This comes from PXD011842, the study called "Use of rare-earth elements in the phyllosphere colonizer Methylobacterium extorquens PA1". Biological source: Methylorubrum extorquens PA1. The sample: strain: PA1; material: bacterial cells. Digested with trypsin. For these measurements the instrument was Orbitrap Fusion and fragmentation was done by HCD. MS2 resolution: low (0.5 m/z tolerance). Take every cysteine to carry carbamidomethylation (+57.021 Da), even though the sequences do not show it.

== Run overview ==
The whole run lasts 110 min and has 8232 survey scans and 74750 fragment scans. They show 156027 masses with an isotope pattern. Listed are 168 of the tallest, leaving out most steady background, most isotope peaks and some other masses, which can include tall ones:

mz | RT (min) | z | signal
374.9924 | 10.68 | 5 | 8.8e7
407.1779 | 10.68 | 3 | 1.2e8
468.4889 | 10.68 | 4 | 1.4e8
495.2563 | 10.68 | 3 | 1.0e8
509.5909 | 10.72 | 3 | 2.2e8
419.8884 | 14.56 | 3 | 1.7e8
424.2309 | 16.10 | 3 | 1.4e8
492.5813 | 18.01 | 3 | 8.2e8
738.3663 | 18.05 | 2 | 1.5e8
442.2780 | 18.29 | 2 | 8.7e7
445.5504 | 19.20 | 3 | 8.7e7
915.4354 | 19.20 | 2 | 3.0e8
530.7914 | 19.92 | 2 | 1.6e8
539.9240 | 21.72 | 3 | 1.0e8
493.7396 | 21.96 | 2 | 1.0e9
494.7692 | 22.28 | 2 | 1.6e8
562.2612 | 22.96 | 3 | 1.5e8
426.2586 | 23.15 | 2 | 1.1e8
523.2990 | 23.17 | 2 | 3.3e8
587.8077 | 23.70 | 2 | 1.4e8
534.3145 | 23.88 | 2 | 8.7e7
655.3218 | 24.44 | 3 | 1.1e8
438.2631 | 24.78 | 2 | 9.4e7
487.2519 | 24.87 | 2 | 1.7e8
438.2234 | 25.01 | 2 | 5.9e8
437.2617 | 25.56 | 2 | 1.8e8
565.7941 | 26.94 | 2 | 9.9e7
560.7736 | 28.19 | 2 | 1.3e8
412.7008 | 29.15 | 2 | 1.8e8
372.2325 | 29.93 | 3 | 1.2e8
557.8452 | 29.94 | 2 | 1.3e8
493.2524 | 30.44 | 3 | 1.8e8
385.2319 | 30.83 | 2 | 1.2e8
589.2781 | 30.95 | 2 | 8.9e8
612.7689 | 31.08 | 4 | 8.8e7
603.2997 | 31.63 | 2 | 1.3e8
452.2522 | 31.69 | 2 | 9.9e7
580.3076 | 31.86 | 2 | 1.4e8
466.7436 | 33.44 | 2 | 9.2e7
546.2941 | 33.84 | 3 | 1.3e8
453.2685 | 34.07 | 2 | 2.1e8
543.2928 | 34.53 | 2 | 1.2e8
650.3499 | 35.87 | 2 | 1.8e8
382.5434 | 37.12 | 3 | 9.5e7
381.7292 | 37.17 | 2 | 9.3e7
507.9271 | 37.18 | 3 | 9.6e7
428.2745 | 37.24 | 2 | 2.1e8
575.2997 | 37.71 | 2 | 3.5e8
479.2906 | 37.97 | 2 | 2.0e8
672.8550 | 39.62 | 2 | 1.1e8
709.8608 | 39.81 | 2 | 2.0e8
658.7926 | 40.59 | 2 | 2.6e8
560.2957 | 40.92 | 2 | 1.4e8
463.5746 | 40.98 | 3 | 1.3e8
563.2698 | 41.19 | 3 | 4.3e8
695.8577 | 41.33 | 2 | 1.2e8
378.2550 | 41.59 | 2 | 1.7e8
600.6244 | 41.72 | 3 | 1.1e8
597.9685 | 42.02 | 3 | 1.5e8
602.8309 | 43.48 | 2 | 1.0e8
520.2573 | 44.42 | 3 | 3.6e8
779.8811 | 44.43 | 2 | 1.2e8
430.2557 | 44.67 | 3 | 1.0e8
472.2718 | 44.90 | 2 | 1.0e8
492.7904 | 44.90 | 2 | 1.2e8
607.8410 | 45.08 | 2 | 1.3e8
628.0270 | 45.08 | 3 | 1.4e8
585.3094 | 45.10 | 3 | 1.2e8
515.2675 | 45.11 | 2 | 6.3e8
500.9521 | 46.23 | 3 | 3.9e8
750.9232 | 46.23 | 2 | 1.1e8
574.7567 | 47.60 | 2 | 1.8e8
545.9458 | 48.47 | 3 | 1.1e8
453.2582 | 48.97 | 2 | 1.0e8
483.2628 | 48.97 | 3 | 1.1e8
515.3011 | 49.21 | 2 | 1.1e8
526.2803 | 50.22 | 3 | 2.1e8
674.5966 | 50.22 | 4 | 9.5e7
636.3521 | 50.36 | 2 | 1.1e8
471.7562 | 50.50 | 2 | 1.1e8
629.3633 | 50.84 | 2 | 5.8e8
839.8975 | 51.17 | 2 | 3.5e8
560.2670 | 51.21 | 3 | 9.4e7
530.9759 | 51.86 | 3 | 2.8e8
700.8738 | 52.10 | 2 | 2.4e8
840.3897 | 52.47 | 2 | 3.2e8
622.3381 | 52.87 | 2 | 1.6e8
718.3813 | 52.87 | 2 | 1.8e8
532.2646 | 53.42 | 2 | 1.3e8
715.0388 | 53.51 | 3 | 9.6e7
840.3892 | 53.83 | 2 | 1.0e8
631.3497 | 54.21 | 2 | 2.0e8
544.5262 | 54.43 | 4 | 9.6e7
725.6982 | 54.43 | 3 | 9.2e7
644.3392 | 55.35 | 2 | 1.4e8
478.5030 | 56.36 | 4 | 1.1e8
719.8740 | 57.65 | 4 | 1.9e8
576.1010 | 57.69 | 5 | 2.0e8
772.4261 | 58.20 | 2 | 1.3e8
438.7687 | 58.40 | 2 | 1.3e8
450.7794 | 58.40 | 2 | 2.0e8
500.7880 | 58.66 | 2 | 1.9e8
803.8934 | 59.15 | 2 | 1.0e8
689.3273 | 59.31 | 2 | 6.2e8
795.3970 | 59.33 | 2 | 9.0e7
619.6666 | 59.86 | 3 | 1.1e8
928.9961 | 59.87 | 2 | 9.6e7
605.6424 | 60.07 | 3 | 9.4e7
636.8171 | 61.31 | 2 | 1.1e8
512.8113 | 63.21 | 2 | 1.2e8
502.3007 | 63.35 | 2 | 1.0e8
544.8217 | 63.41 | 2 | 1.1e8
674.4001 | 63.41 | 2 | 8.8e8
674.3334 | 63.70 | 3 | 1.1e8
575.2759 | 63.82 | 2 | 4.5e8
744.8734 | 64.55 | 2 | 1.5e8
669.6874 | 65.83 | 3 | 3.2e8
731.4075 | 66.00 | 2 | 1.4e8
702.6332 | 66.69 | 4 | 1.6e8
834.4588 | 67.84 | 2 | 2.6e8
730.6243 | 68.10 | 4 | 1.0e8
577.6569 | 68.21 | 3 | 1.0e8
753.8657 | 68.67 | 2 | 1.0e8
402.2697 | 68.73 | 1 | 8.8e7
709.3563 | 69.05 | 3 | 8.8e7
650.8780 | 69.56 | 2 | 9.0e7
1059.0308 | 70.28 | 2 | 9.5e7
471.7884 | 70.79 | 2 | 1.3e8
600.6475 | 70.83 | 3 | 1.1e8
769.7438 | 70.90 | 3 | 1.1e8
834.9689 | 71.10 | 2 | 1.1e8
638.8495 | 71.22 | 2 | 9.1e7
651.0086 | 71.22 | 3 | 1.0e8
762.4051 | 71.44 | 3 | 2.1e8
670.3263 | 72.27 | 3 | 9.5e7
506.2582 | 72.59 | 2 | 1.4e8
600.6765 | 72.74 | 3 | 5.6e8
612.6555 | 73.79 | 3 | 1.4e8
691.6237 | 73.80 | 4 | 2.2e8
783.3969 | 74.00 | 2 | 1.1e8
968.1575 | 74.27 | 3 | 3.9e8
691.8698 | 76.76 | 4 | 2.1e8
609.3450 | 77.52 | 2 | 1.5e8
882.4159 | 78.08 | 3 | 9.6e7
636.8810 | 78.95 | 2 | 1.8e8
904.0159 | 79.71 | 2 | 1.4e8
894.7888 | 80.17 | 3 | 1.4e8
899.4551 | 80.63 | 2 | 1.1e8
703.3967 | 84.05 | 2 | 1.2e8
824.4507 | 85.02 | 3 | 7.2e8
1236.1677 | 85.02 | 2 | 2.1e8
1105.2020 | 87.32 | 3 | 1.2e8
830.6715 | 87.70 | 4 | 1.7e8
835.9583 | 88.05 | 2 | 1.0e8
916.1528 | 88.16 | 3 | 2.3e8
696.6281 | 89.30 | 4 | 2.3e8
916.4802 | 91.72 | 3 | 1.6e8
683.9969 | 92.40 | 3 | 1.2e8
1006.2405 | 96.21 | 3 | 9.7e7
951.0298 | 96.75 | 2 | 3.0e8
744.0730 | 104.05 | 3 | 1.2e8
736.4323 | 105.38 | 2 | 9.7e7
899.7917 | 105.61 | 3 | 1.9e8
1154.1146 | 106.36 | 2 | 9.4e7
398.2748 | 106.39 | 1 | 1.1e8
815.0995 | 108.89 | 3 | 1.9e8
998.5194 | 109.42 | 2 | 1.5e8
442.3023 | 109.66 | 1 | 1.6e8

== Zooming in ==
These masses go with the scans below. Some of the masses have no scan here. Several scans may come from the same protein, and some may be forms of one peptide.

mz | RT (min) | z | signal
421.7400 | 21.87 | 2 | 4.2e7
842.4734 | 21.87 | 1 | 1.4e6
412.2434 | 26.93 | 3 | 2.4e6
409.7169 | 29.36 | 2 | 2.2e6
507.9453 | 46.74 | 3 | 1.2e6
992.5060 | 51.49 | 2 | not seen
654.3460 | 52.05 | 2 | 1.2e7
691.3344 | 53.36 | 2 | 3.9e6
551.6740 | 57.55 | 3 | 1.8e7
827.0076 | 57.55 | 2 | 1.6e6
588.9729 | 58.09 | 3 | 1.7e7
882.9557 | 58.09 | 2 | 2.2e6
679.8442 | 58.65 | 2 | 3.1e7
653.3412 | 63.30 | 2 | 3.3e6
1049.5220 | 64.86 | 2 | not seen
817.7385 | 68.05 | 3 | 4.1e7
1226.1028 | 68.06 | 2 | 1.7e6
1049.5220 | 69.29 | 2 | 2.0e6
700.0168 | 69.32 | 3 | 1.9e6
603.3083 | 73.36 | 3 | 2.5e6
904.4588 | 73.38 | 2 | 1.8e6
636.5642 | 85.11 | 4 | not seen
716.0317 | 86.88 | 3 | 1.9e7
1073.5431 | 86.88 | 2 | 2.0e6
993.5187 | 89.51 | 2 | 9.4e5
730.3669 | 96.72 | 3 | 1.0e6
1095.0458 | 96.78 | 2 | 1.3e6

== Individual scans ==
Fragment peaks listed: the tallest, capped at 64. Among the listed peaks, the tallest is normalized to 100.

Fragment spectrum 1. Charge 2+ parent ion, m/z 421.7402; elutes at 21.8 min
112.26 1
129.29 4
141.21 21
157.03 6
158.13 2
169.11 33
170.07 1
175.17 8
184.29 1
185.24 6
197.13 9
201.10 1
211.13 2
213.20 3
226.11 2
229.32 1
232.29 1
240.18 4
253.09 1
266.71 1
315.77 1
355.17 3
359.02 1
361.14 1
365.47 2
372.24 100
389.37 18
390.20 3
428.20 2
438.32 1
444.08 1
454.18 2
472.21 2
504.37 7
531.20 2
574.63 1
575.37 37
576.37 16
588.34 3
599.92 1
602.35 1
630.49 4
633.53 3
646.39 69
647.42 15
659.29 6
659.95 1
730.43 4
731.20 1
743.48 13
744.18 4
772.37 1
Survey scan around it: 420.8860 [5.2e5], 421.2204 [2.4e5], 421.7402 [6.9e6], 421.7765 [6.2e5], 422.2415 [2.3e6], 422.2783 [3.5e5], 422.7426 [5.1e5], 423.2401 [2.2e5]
Interpreted peaks:
y1 +R	175.17
y3 +TI	389.37
y4 +D	504.37
y5 +A	575.37
y6 +A	646.39
y7 +P	743.48
b2 +VP	197.13
a2	169.11
a3	240.18
y7^2 or y3-NH3	372.24
y3 M+1	390.20
y5 M+1	576.37
y6 M+1	647.42
Match: VPAADTIR [99%]
From: Formate--tetrahydrofolate ligase (fhs, A9VZT0, Methylorubrum extorquens)

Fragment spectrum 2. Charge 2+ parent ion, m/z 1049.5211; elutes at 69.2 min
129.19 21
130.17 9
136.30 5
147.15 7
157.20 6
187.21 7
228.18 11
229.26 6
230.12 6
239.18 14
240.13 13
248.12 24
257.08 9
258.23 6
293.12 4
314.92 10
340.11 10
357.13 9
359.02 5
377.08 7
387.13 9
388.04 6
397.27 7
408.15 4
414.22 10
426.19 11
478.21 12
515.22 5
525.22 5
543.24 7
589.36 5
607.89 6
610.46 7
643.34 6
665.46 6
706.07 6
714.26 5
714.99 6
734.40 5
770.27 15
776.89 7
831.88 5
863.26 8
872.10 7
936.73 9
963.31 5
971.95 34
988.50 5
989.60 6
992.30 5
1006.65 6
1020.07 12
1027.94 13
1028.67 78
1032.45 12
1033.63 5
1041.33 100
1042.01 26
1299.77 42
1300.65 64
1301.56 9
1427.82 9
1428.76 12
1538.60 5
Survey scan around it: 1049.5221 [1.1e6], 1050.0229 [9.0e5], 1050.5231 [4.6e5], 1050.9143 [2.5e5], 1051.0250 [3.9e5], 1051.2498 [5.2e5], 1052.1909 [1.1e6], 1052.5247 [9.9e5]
Interpreted peaks:
y1 +K	147.15
y2 +T	248.12
y3 +E	377.08
y4 +T	478.21
y6 +YE	770.27
y8 +FA	988.50
y11 +PLT	1299.77
y12 +K	1427.82
y17^2	971.95
b1 +[+43.0058]-L	157.20
b2 +A	228.18
b3 +E	357.13
b4 +G	414.22
b5 +E	543.24
y2-H2O	230.12
y5-H2O	589.36
b3-NH3	340.11
b5-H2O	525.22
a5	515.22
a6	643.34
a12	1300.65
a1 or y1-H2O	129.19
precursor-NH3^2	1041.33
Match: [+43.0058]-LAEGEQKPLTFAYETETK [85%]
From: Formate--tetrahydrofolate ligase (fhs, A9VZT0, Methylorubrum extorquens)

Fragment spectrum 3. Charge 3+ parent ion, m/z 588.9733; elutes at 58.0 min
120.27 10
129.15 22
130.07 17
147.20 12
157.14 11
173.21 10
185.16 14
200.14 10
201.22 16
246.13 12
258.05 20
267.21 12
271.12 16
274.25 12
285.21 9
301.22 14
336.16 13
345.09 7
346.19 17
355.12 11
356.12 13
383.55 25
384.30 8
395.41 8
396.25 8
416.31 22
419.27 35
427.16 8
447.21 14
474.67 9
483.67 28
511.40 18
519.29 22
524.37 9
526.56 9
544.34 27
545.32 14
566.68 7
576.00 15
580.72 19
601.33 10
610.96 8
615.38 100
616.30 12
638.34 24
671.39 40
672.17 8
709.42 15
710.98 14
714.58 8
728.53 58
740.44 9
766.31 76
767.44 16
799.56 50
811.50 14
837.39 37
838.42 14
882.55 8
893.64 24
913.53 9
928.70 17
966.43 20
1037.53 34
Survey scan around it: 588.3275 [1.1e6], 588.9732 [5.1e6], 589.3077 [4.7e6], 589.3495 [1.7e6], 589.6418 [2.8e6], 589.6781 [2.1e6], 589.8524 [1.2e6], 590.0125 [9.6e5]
Interpreted peaks:
y1 +K	147.20
y2 +V	246.13
y3 +V	345.09
y3^2	173.21
y4 +A	416.31
y5 +Q	544.34
y6 +A	615.38
y7 +L	728.53
y8 +A	799.56
y9 +E	928.70
b4	524.37
b6 +GG	638.34
b7 +A	709.42
b8 +G	766.31
b9 +A	837.39
b9^2	419.27
b10 +E	966.43
b10^2	483.67
b11 +A	1037.53
b11^2	519.29
b12^2 +L	576.00
b15^2 +AQA	710.98
y1-H2O	129.15
b12-H2O^2	566.68
y6 M+1	616.30
b8 M+1	767.44
b9 M+1	838.42
Match: HWAEGGAGAEALAQAVVK [99%]
From: Formate--tetrahydrofolate ligase (fhs, A9VZT0, Methylorubrum extorquens)

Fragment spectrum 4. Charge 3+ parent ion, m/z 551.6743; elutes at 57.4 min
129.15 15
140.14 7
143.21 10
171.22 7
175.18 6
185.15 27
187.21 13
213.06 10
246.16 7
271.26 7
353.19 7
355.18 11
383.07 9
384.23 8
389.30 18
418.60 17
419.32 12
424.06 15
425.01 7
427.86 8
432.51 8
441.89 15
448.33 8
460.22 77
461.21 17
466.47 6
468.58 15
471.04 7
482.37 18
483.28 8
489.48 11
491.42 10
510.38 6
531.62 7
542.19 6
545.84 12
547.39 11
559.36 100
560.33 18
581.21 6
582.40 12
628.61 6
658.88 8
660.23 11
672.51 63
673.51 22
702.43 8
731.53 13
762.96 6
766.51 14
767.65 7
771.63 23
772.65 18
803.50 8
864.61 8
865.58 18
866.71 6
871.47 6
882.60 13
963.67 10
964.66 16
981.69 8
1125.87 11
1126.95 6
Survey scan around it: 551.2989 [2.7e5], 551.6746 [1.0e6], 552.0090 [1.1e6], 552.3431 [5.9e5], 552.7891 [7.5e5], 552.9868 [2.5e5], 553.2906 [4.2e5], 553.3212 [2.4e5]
Interpreted peaks:
y1 +R	175.18
y3 +TI	389.30
y4 +A	460.22
y5 +V	559.36
y6 +I	672.51
y7 +V	771.63
y11	1125.87
y15^2	762.96
b9	882.60
b9^2	441.89
b10 +V	981.69
b10^2	491.42
y2-NH3	271.26
b2-NH3	213.06
b5-H2O	510.38
b8-NH3	766.51
b9-NH3	865.58
b10-H2O	963.67
b10-H2O^2	482.37
precursor-H2O^3	545.84
y4 M+1	461.21
y5 M+1	560.33
y6 M+1	673.51
b8-NH3 M+1	767.65
b9-NH3 M+1	866.71
y11 M+1	1126.95
Match: QTGLKPSAVVIVATIR [99%]
From: Formate--tetrahydrofolate ligase (fhs, A9VZT0, Methylorubrum extorquens)

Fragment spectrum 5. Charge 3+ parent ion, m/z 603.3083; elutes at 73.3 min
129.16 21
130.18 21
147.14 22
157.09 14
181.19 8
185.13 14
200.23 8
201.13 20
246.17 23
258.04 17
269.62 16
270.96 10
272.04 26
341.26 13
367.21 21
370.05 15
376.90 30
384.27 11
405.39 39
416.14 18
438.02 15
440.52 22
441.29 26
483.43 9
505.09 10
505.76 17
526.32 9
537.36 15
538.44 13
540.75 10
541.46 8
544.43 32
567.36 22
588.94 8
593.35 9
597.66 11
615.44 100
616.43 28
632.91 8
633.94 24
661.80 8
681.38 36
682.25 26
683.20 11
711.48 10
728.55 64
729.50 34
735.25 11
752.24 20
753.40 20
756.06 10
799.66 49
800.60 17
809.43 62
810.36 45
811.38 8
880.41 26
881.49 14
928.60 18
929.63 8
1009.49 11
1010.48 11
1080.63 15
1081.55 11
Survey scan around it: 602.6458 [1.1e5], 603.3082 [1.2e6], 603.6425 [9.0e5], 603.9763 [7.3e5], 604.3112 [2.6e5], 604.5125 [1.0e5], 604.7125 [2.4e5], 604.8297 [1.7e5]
Against scan 3, this peptide measures about 43.01 Da heavier. The peaks in common include scan 3's y1, y2, y5, y6, y7, y8 and y9. Moved by the same mass: that scan's b4 to 567.36, b6 to 681.38, b8 to 809.43, b9 to 880.41, b10 to 1009.49.
Interpreted peaks:
y1 +K	147.14
y2 +V	246.17
y5 +QAV	544.43
y6 +A	615.44
y7 +L	728.55
y8 +A	799.66
y9 +E	928.60
b1 +[+43.0058]-H	181.19
b2 +W	367.21
b4 +AE	567.36
b6 +GG	681.38
b6^2	341.26
b7^2 +A	376.90
b8 +G	809.43
b8^2	405.39
b9 +A	880.41
b10 +E	1009.49
b11 +A	1080.63
b11^2	540.75
b13^2 +LA	632.91
y1-H2O	129.16
y7-NH3	711.48
y6 M+1	616.43
y7 M+1	729.50
y8 M+1	800.60
b9 M+1	881.49
y9 M+1	929.63
b11 M+1	1081.55
Match: [+43.0058]-HWAEGGAGAEALAQAVVK [80%]
From: Formate--tetrahydrofolate ligase (fhs, A9VZT0, Methylorubrum extorquens), if the peptide is right

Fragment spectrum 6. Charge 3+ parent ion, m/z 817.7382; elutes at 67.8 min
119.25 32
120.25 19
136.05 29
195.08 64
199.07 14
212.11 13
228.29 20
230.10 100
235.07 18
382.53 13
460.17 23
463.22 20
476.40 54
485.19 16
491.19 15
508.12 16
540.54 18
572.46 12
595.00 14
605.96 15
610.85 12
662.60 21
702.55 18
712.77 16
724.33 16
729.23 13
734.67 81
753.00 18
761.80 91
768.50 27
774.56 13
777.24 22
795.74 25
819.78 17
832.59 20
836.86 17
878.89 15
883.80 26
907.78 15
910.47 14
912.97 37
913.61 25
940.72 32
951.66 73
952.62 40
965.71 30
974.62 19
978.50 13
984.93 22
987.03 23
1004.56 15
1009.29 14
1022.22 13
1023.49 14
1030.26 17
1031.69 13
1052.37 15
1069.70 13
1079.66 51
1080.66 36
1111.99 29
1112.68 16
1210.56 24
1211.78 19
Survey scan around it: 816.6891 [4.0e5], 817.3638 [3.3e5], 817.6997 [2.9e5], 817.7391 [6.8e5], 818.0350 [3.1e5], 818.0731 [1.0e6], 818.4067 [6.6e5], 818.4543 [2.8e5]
Interpreted peaks:
y4	460.17
y9	951.66
y9^2	476.40
y11 +GA	1079.66
y12 +M	1210.56
y12^2	605.96
y13^2 +L	662.60
y14^2 +T	712.77
y15^2 +P	761.80
y15^3	508.12
y18^2 +STD	912.97
y20^2 +SF	1030.26
y21^2 +Y	1111.99
b2 +TQ	230.10
y10-H2O	1004.56
b2-H2O	212.11
b4-NH3	463.22
immonium Y	136.05
y9 M+1	952.62
y11 M+1	1080.66
Match: TQYSFSTDPTLMGAPSGHLVSVR [99%]
From: Formate--tetrahydrofolate ligase (fhs, A9VZT0, Methylorubrum extorquens)

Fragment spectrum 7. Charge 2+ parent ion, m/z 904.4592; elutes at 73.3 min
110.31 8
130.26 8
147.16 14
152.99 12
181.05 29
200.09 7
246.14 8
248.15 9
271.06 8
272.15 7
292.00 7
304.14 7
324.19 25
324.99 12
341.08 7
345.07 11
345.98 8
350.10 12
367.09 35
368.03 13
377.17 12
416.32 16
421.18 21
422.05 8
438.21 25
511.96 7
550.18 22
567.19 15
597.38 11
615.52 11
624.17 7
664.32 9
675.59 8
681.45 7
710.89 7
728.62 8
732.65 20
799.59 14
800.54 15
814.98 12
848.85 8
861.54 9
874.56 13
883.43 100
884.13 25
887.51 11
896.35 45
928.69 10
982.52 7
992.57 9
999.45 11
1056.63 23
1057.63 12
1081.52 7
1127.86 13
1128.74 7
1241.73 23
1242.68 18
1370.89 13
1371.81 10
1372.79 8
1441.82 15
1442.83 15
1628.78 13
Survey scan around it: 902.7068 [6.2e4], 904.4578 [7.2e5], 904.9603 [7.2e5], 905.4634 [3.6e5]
Relative to scan 3, the neutral mass is about 43.01 Da heavier. Recurring here: scan 3's y1, y2, y4, y6, y7, y8 and y9. Moved by the same mass, divided by the ion's charge: that scan's b4 to 567.19, b6 to 681.45, b15^2 to 732.65.
Interpreted peaks:
y1 +K	147.16
y2 +V	246.14
y4 +AV	416.32
y6 +AQ	615.52
y7 +L	728.62
y8 +A	799.59
y9 +E	928.69
y11 +GA	1056.63
y12 +A	1127.86
y14 +GG	1241.73
y15 +E	1370.89
y16 +A	1441.82
b1 +[+43.0058]-H	181.05
b2 +W	367.09
b3 +A	438.21
b4 +E	567.19
b5 +G	624.17
b6 +G	681.45
b15^2	732.65
y1-NH3	130.26
y6-H2O	597.38
y10-NH3	982.52
b3-NH3	421.18
b6-NH3	664.32
a1	152.99
precursor-NH3^2	896.35
b3-NH3 M+1	422.05
y11 M+1	1057.63
y12 M+1	1128.74
y14 M+1	1242.68
y15 M+1	1371.81
y16 M+1	1442.83
Match: [+43.0058]-HWAEGGAGAEALAQAVVK [90%]
From: Formate--tetrahydrofolate ligase (fhs, A9VZT0, Methylorubrum extorquens)

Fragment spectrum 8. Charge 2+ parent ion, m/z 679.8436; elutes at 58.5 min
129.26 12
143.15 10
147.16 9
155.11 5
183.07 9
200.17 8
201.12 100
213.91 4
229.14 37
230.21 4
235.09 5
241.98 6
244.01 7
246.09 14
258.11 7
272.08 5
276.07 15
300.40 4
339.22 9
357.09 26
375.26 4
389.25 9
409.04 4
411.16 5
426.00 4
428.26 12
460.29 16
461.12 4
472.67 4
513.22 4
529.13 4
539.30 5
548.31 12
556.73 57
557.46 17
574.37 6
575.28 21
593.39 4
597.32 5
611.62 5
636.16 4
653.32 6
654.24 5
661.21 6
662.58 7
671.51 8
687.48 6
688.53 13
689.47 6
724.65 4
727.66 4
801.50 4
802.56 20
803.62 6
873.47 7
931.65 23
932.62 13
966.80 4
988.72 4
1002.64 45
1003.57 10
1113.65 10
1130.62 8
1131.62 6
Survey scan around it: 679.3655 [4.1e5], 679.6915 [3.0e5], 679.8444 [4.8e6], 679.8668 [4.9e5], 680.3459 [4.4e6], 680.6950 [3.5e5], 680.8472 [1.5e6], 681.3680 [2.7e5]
Interpreted peaks:
y1 +K	147.16
y2 +E	276.07
y3 +L	389.25
y4 +A	460.29
y5 +D	575.28
y6 +L	688.53
y7 +N	802.56
y8 +E	931.65
y9 +A	1002.64
y10 +Q	1130.62
b2 +DL	229.14
b3 +Q	357.09
b4 +A	428.26
y1-H2O	129.26
y2-H2O	258.11
y10-NH3	1113.65
y10-H2O^2	556.73
b3-H2O	339.22
b4-NH3	411.16
b5-H2O	539.30
b6-H2O	653.32
a2	201.12
b5 or y5-H2O	557.46
y4 M+1	461.12
y6 M+1	689.47
y7 M+1	803.62
y8 M+1	932.62
y9 M+1	1003.57
y10 M+1	1131.62
Match: DLQAENLDALEK [99%]
From: Formate--tetrahydrofolate ligase (fhs, A9VZT0, Methylorubrum extorquens)

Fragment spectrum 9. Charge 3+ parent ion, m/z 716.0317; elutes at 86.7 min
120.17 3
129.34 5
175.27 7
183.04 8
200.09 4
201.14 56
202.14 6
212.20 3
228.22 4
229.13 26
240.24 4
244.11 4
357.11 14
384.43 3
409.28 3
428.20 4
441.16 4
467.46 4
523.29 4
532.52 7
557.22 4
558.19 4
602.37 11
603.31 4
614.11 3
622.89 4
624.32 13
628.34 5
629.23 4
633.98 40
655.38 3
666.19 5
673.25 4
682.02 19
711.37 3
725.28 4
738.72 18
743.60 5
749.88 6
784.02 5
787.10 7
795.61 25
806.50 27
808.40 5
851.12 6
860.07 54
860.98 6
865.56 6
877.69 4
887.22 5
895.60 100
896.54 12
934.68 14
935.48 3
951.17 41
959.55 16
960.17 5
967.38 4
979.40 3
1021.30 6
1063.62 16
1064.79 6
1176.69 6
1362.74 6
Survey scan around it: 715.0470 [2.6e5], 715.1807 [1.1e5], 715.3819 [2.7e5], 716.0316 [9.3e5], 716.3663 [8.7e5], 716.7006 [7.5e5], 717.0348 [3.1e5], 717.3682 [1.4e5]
Against scan 8, the neutral mass is about 787.40 Da heavier. The peaks in common include that scan's b2, b3 and b4. Moved by the same mass: scan 8's y1 to 934.68 (y8 here), y2 to 1063.62 (y9 here), y3 to 1176.69 (y10 here), y5 to 1362.74 (y12 here).
Interpreted peaks:
y1 +R	175.27
y5	602.37
y7 +GF	806.50
y8 +K	934.68
y9 +E	1063.62
y9^2	532.52
y10 +L	1176.69
y11^2 +A	624.32
y12 +D	1362.74
y12^2	682.02
y13^2 +L	738.72
y14^2 +N	795.61
y15^2 +E	860.07
y16^2 +A	895.60
y17^2 +Q	959.55
b2 +DL	229.13
b3 +Q	357.11
b4 +A	428.20
b5 +E	557.22
b15^2	808.40
b16^2 +N	865.56
a2	201.14
immonium F	120.17
y5 M+1	603.31
y9 M+1	1064.79
Match: DLQAENLDALEKGFANLER [99%]
From: Formate--tetrahydrofolate ligase (fhs, A9VZT0, Methylorubrum extorquens)

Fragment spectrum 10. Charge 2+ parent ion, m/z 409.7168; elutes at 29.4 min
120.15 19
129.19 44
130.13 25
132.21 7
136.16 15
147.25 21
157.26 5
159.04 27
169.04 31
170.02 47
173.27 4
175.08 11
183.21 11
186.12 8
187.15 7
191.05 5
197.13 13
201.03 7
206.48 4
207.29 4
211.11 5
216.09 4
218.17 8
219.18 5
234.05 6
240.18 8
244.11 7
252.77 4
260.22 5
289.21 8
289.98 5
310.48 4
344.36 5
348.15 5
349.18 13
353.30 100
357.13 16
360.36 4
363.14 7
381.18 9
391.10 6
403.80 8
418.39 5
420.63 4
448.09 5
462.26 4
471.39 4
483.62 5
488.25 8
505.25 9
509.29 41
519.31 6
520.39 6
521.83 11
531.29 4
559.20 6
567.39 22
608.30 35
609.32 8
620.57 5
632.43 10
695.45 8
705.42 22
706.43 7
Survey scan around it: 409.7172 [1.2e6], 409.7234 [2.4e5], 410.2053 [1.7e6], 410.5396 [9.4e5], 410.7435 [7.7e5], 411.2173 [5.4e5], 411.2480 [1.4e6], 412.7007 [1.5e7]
Interpreted peaks:
y1 +K	147.25
y2 +A	218.17
y3 +M	349.18
y4 +C	509.29
y5 +V	608.30
y6 +P	705.42
y6^2	353.30
b2 +LP	211.11
y1-H2O	129.19
a2	183.21
y5 M+1	609.32
y6 M+1	706.43
Match: LPVCMAK [95%]
From: Formate--tetrahydrofolate ligase (fhs, A9VZT0, Methylorubrum extorquens)

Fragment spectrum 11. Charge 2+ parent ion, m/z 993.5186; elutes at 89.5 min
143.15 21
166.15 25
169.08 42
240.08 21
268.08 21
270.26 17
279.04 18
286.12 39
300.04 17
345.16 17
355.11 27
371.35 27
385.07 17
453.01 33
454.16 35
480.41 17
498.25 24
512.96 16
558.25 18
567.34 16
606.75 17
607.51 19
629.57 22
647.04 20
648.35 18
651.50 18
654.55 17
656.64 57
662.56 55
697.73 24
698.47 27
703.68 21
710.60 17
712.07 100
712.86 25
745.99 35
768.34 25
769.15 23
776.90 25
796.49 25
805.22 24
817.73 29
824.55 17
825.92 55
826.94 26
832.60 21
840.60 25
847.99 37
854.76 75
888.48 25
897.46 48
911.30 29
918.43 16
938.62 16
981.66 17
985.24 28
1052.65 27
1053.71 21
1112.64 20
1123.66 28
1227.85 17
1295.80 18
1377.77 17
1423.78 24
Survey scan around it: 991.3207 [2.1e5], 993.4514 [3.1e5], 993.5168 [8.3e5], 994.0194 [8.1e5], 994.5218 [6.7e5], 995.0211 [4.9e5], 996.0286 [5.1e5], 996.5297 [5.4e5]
Interpreted peaks:
y1 +F	166.15
y2 +L	279.04
b3 +VPA	268.08
b5 +AD	454.16
b8 +TIR	824.55
b10 +LD	1052.65
b11 +A	1123.66
b14^2 +NGQ	712.07
b16^2 +ID	825.92
b17^2 +G	854.76
a2	169.08
a3	240.08
a8	796.49
b10 M+1	1053.71
Match: VPAADTIRLDANGQIDGLF [99%]
From: Formate--tetrahydrofolate ligase (fhs, A9VZT0, Methylorubrum extorquens)

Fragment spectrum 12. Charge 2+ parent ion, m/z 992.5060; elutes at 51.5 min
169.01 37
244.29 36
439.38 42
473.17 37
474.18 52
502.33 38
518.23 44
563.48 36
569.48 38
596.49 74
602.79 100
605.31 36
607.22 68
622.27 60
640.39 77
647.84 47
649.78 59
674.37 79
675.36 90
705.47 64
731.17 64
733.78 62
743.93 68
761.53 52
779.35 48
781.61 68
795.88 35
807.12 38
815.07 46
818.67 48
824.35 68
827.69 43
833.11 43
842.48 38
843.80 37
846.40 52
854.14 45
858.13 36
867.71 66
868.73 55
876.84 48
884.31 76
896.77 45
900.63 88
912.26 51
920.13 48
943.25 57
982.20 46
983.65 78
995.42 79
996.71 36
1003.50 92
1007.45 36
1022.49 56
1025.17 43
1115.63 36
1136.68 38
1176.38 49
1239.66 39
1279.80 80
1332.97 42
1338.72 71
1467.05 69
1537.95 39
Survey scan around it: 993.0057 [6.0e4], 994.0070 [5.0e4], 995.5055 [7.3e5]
Interpreted peaks:
y6	705.47
y9 +GKL	1003.50
y12 +DGY	1338.72
y13 +K	1467.05
y16^2 +GFE	900.63
b5	518.23
b7 +KD	761.53
b12	1279.80
precursor-H2O^2	983.65
Match: LAGFEKDGYGKLPVCMAK [90%]
From: Formate--tetrahydrofolate ligase (fhs, A9VZT0, Methylorubrum extorquens)

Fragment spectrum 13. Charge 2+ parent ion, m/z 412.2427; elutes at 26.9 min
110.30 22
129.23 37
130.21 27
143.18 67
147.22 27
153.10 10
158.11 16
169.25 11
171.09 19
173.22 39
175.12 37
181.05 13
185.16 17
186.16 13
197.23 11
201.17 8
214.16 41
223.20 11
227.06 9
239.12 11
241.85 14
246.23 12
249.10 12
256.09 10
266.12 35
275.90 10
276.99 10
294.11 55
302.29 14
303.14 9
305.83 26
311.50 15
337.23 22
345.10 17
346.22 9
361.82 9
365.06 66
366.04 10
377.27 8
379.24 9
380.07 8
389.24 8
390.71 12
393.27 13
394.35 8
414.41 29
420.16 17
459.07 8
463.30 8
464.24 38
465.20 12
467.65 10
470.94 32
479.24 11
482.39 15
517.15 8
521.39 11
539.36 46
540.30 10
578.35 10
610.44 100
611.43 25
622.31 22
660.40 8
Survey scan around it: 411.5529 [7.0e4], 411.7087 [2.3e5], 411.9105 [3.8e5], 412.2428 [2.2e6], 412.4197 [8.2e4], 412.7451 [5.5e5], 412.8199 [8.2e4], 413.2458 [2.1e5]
Interpreted peaks:
y1 +R	175.12
y2 +A	246.23
y6	610.44
b2 +AA	143.18
b3 +A	214.16
b6 +PLP	521.39
b7 +G	578.35
y6 M+1	611.43
Match: AAAPLPGAR [65%]
From: RND efflux transporter, HME family, translocase subunit (TK0001_0794, A0A2N9AJ62, Methylorubrum extorquens), if the peptide is right

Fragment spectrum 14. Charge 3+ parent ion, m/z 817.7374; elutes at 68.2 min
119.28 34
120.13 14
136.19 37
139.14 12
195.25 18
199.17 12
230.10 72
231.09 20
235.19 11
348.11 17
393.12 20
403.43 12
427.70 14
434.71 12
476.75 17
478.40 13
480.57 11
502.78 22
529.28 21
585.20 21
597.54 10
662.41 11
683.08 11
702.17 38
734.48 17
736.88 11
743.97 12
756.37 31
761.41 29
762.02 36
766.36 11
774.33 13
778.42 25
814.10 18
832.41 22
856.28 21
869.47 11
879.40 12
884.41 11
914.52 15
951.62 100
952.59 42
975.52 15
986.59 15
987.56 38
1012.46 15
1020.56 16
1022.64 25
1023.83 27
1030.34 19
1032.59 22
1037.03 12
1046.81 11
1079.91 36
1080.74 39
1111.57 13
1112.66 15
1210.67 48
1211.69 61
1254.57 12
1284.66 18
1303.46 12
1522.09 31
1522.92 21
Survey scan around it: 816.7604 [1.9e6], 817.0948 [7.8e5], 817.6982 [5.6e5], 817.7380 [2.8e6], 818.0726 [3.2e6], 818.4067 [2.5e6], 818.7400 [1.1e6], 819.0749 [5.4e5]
The same precursor as scan 6 and at about the same time. Recurring here: that scan's b2, y9, y11, y12, y13^2, y15^2 and y20^2.
Interpreted peaks:
y9	951.62
y10 +A	1022.64
y11 +G	1079.91
y12 +M	1210.67
y13^2 +L	662.41
y15 +PT	1522.09
y15^2	761.41
y17^2 +TD	869.47
y19^2 +FS	986.59
y20^2 +S	1030.34
b2 +TQ	230.10
b3 +Y	393.12
b19-H2O^2	987.56
b20-H2O^2	1037.03
b21-H2O^2	1080.74
y21^2 or b10-NH3	1111.57
immonium Y	136.19
y9 M+1	952.59
y15 M+1	1522.92
Match: TQYSFSTDPTLMGAPSGHLVSVR [99%]
From: Formate--tetrahydrofolate ligase (fhs, A9VZT0, Methylorubrum extorquens)

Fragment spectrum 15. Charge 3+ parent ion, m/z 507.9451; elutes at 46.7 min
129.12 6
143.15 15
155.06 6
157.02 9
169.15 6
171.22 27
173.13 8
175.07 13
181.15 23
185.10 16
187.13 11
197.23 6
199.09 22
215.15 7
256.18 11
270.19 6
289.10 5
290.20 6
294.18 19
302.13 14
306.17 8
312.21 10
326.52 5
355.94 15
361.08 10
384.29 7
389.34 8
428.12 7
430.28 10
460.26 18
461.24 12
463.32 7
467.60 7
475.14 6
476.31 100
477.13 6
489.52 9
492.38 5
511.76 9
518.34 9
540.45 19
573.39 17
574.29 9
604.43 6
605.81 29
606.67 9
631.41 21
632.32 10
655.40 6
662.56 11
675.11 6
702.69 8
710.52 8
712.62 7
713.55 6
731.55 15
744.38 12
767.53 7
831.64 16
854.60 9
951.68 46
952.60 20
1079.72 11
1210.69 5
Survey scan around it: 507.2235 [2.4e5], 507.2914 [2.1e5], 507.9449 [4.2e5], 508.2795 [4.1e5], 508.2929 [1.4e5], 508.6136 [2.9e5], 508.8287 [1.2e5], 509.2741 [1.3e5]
Compared with scan 14, the neutral mass is about 929.38 Da lighter. Shared peaks include that scan's y9, y11, y12 and y13^2.
Interpreted peaks:
y1 +R	175.07
y3 +SV	361.08
y4 +V	460.26
y5 +L	573.39
y6 +H	710.52
y6^2	355.94
y7 +G	767.53
y7^2	384.29
y8 +S	854.60
y9 +P	951.68
y9^2	476.31
y10^2 +A	511.76
y11 +G	1079.72
y11^2	540.45
y12 +M	1210.69
y12^2	605.81
y13^2 +L	662.56
b2 +PT	199.09
b3 +L	312.21
b10^2	475.14
y2-H2O	256.18
b3-H2O	294.18
b2-H2O or y3^2	181.15
y9 M+1	952.60
Match: PTLMGAPSGHLVSVR [99%]
From: Formate--tetrahydrofolate ligase (fhs, A9VZT0, Methylorubrum extorquens)

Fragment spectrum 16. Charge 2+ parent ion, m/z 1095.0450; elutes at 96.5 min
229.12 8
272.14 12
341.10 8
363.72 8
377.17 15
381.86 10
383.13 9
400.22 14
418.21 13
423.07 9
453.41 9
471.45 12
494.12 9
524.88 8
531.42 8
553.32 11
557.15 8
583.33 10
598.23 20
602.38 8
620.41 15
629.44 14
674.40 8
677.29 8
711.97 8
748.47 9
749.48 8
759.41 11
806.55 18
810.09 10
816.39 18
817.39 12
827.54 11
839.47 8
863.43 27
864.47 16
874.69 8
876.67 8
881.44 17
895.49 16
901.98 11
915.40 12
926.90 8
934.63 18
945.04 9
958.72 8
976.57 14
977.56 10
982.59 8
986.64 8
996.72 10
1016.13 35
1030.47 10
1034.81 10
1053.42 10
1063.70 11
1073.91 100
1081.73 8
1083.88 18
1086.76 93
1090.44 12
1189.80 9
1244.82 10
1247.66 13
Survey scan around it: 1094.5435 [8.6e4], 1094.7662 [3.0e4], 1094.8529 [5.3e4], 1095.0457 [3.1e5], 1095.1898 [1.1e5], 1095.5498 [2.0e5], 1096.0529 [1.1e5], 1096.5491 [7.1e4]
Compared with scan 9, this peptide measures about 43.00 Da heavier. Recurring here: that scan's y5, y7, y8 and y9. Shifted by that mass: scan 9's b2 to 272.14, b3 to 400.22, b4 to 471.45.
Interpreted peaks:
y4	531.42
y5 +A	602.38
y7 +GF	806.55
y8 +K	934.63
y9 +E	1063.70
y11 +AL	1247.66
y18^2	1016.13
b2 +[+43.0058]-DL	272.14
b3 +Q	400.22
b4 +A	471.45
b7 +ENL	827.54
b3-NH3	383.13
b4-H2O	453.41
b5-NH3	583.33
b13-H2O^2	711.97
Match: [+43.0058]-DLQAENLDALEKGFANLER [85%]
From: Formate--tetrahydrofolate ligase (fhs, A9VZT0, Methylorubrum extorquens)

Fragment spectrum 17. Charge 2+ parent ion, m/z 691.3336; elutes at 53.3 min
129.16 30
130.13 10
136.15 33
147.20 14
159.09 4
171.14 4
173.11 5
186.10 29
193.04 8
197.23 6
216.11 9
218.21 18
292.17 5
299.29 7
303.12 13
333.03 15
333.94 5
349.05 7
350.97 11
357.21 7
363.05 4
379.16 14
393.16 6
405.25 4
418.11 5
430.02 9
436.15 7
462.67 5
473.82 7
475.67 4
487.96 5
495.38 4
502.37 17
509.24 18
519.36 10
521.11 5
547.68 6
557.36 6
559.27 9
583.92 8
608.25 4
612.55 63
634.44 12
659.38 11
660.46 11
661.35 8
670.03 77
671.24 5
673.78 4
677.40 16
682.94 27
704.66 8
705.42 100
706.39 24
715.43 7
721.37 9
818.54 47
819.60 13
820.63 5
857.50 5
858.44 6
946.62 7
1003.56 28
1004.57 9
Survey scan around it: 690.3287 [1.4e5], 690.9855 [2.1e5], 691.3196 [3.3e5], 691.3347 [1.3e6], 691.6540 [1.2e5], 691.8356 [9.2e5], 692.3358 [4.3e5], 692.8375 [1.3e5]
Compared with scan 10, this peptide measures about 563.23 Da heavier. Recurring here: that scan's y1, y2, y4, y5 and y6.
Interpreted peaks:
y1 +K	147.20
y2 +A	218.21
y4 +CM	509.24
y5 +V	608.25
y6 +P	705.42
y7 +L	818.54
y8 +K	946.62
y8^2	473.82
y9 +G	1003.56
y9^2	502.37
y10^2 +Y	583.92
y11^2 +G	612.55
b1 +[+43.0058]-D	159.09
b2 +G	216.11
b3 +Y	379.16
b4 +G	436.15
b6 +KL	677.40
y1-H2O	129.16
b4-H2O	418.11
b6-H2O	659.38
immonium Y	136.15
y6 M+1	706.39
y7 M+1	819.60
y9 M+1	1004.57
Match: [+43.0058]-DGYGKLPVCMAK [85%]
From: Formate--tetrahydrofolate ligase (fhs, A9VZT0, Methylorubrum extorquens)

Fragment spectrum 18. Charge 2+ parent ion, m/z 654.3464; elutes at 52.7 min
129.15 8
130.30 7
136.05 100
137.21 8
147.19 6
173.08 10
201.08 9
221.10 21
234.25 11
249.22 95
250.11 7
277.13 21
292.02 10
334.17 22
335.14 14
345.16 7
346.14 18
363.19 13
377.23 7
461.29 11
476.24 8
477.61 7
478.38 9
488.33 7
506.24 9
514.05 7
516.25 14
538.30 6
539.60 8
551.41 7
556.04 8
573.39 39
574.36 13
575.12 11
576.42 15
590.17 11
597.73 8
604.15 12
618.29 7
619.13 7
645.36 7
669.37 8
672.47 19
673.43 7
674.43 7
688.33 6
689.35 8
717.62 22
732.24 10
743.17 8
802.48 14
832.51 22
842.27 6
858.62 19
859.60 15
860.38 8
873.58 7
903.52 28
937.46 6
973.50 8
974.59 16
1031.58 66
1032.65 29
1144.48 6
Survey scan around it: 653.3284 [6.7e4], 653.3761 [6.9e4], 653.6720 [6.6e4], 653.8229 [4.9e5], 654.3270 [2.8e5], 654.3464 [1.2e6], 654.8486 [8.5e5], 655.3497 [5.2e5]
Interpreted peaks:
y1 +K	147.19
y2 +S	234.25
y3 +E	363.19
y7	832.51
y8 +A	903.52
y9 +A	974.59
y10 +G	1031.58
y10^2	516.25
b2 +LY	277.13
b3 +G	334.17
y1-H2O	129.15
y3-H2O	345.16
y3-NH3	346.14
b6-H2O	573.39
a2	249.22
a4	377.23
precursor-H2O^2	645.36
immonium Y	136.05
b6-H2O M+1	574.36
y10 M+1	1032.65
Match: LYGAADIQIESK [99%]
From: Formate--tetrahydrofolate ligase (fhs, A9VZT0, Methylorubrum extorquens)

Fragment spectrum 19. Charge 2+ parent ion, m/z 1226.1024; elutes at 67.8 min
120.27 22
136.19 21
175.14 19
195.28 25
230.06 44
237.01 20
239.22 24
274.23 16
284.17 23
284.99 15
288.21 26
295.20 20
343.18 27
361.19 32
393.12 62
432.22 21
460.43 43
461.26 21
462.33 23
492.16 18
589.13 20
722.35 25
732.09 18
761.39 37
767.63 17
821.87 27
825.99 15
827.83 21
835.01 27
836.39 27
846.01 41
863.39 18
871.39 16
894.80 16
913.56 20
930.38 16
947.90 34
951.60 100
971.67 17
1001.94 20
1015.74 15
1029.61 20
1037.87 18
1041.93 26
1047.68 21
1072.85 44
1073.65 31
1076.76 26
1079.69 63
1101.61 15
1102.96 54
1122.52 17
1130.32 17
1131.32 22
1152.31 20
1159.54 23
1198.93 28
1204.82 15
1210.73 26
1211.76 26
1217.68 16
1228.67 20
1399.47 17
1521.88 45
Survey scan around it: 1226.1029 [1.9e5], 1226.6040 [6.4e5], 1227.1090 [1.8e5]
The same neutral mass as scan 14, in a different charge state and at about the same time. Recurring here: scan 14's b2, b3, y9, y11, y12, y15 and y15^2.
Interpreted peaks:
y1 +R	175.14
y2 +V	274.23
y3 +S	361.19
y4 +V	460.43
y7 +GHL	767.63
y9 +PS	951.60
y11 +GA	1079.69
y12 +M	1210.73
y15 +PTL	1521.88
y15^2	761.39
b2 +TQ	230.06
b3 +Y	393.12
b8	930.38
y3-H2O	343.18
b4-H2O	462.33
immonium F	120.27
immonium Y	136.19
Match: TQYSFSTDPTLMGAPSGHLVSVR [99%]
From: Formate--tetrahydrofolate ligase (fhs, A9VZT0, Methylorubrum extorquens)

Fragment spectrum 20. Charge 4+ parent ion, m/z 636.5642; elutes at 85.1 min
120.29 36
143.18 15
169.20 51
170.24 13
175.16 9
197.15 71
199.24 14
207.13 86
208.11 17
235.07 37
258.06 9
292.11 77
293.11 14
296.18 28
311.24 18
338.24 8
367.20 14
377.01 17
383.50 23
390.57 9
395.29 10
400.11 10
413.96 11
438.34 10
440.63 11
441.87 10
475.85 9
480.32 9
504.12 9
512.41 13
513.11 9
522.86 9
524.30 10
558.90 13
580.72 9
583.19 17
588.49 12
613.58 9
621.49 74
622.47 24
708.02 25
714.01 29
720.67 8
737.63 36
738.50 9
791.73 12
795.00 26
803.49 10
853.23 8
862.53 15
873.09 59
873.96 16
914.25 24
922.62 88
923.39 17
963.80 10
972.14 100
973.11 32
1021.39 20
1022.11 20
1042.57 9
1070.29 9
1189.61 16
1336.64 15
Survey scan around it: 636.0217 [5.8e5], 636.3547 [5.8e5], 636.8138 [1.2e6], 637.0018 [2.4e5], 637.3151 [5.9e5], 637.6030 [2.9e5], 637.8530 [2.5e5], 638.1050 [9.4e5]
Interpreted peaks:
y1 +R	175.16
y4 +EHA	512.41
y5 +A	583.19
y8 +DTD	914.25
y9 +Q	1042.57
y11 +FF	1336.64
y12^2 +H	737.63
y13^2 +N[+0.9840]	795.00
y16^2 +VGV	922.62
y17^2 +V	972.14
y18^2 +V	1021.39
y19^2 +P	1070.29
y19^3	714.01
b2 +SF	235.07
b3 +G	292.11
a2	207.13
y7^2 or b8^2	400.11
y15^2 or b16^2	873.09
y10 or b12-H2O	1189.61
immonium F	120.29
Match: SFGLPVVVGVN[+0.9840]HFFQDTDAEHAR [95%]
From: Formate--tetrahydrofolate ligase (fhs, A9VZT0, Methylorubrum extorquens)

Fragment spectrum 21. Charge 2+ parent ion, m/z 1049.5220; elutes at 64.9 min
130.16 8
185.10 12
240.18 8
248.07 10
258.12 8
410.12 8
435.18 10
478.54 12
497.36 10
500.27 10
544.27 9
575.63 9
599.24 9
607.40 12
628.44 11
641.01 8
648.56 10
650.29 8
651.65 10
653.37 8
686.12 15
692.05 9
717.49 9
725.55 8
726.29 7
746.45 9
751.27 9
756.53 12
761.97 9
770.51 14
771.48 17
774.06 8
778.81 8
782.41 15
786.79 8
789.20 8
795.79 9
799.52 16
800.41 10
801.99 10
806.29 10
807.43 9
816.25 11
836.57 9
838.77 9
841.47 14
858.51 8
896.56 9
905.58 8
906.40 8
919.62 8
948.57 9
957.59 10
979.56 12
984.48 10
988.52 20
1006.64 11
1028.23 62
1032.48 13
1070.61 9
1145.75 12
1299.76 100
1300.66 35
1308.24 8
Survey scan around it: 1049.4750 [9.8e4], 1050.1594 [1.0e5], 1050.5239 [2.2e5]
The same precursor as scan 2, but 4 min earlier. A modification may sit on another residue here, which would move the fragments between the two sites. Shared peaks include that scan's y6, y8 and y11.
Interpreted peaks:
y5	607.40
y6 +Y	770.51
y7 +A	841.47
y8 +F	988.52
y11 +PLT	1299.76
y11^2	650.29
y16^2	957.59
b2 +LA	185.10
b5 +EGE	500.27
b6 +Q	628.44
b7 +K[+43.0058]	799.52
b8 +P	896.56
b13^2	746.45
y1-NH3	130.16
b7-NH3	782.41
a7	771.48
b7 M+1	800.41
y11 M+1	1300.66
Match: LAEGEQK[+43.0058]PLTFAYETETK [90%]
From: Formate--tetrahydrofolate ligase (fhs, A9VZT0, Methylorubrum extorquens)

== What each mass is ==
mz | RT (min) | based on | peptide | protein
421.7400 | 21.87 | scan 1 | VPAADTIR | fhs
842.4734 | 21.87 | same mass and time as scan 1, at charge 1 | VPAADTIR | fhs
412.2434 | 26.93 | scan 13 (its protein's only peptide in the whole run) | AAAPLPGAR (uncertain) | RND efflux transporter, HME family, translocase subunit (A0A2N9AJ62), if the peptide is right (rests on one peptide)
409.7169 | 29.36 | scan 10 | LPVCMAK | fhs
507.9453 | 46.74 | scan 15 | PTLMGAPSGHLVSVR | fhs
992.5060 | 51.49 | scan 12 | LAGFEKDGYGKLPVCMAK | fhs
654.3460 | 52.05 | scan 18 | LYGAADIQIESK | fhs
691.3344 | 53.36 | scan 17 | [+43.0058]-DGYGKLPVCMAK | fhs
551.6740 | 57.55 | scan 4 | QTGLKPSAVVIVATIR | fhs
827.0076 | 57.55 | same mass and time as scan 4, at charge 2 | QTGLKPSAVVIVATIR | fhs
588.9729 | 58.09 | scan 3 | HWAEGGAGAEALAQAVVK | fhs
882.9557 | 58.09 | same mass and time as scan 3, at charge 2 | HWAEGGAGAEALAQAVVK | fhs
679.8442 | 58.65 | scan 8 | DLQAENLDALEK | fhs
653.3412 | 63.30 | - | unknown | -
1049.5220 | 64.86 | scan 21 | LAEGEQK[+43.0058]PLTFAYETETK | fhs
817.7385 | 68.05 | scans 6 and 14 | TQYSFSTDPTLMGAPSGHLVSVR | fhs
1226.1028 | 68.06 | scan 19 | TQYSFSTDPTLMGAPSGHLVSVR | fhs
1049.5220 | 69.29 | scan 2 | [+43.0058]-LAEGEQKPLTFAYETETK | fhs
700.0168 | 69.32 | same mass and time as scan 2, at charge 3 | [+43.0058]-LAEGEQKPLTFAYETETK | fhs
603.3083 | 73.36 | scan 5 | [+43.0058]-HWAEGGAGAEALAQAVVK (uncertain) | fhs, if the peptide is right
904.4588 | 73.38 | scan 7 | [+43.0058]-HWAEGGAGAEALAQAVVK | fhs
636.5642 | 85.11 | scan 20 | SFGLPVVVGVN[+0.9840]HFFQDTDAEHAR | fhs
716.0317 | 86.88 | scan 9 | DLQAENLDALEKGFANLER | fhs
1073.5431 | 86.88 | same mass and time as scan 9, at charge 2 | DLQAENLDALEKGFANLER | fhs
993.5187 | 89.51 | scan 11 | VPAADTIRLDANGQIDGLF | fhs
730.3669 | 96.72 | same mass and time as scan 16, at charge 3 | [+43.0058]-DLQAENLDALEKGFANLER | fhs
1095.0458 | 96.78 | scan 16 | [+43.0058]-DLQAENLDALEKGFANLER | fhs

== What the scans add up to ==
- Scans 1, 2, 3, 4, 6, 7, 8, 9, 10, 11, 12, 14, 15, 16, 17, 18, 19, 20 and 21: 14 peptides of Formate--tetrahydrofolate ligase (fhs, A9VZT0, Methylorubrum extorquens). These scans cover residues 317-332, 344-362, 369-391, 409-444, 456-467, 472-512 and 539-557 of its 557 residues. Scan 5 may belong here too.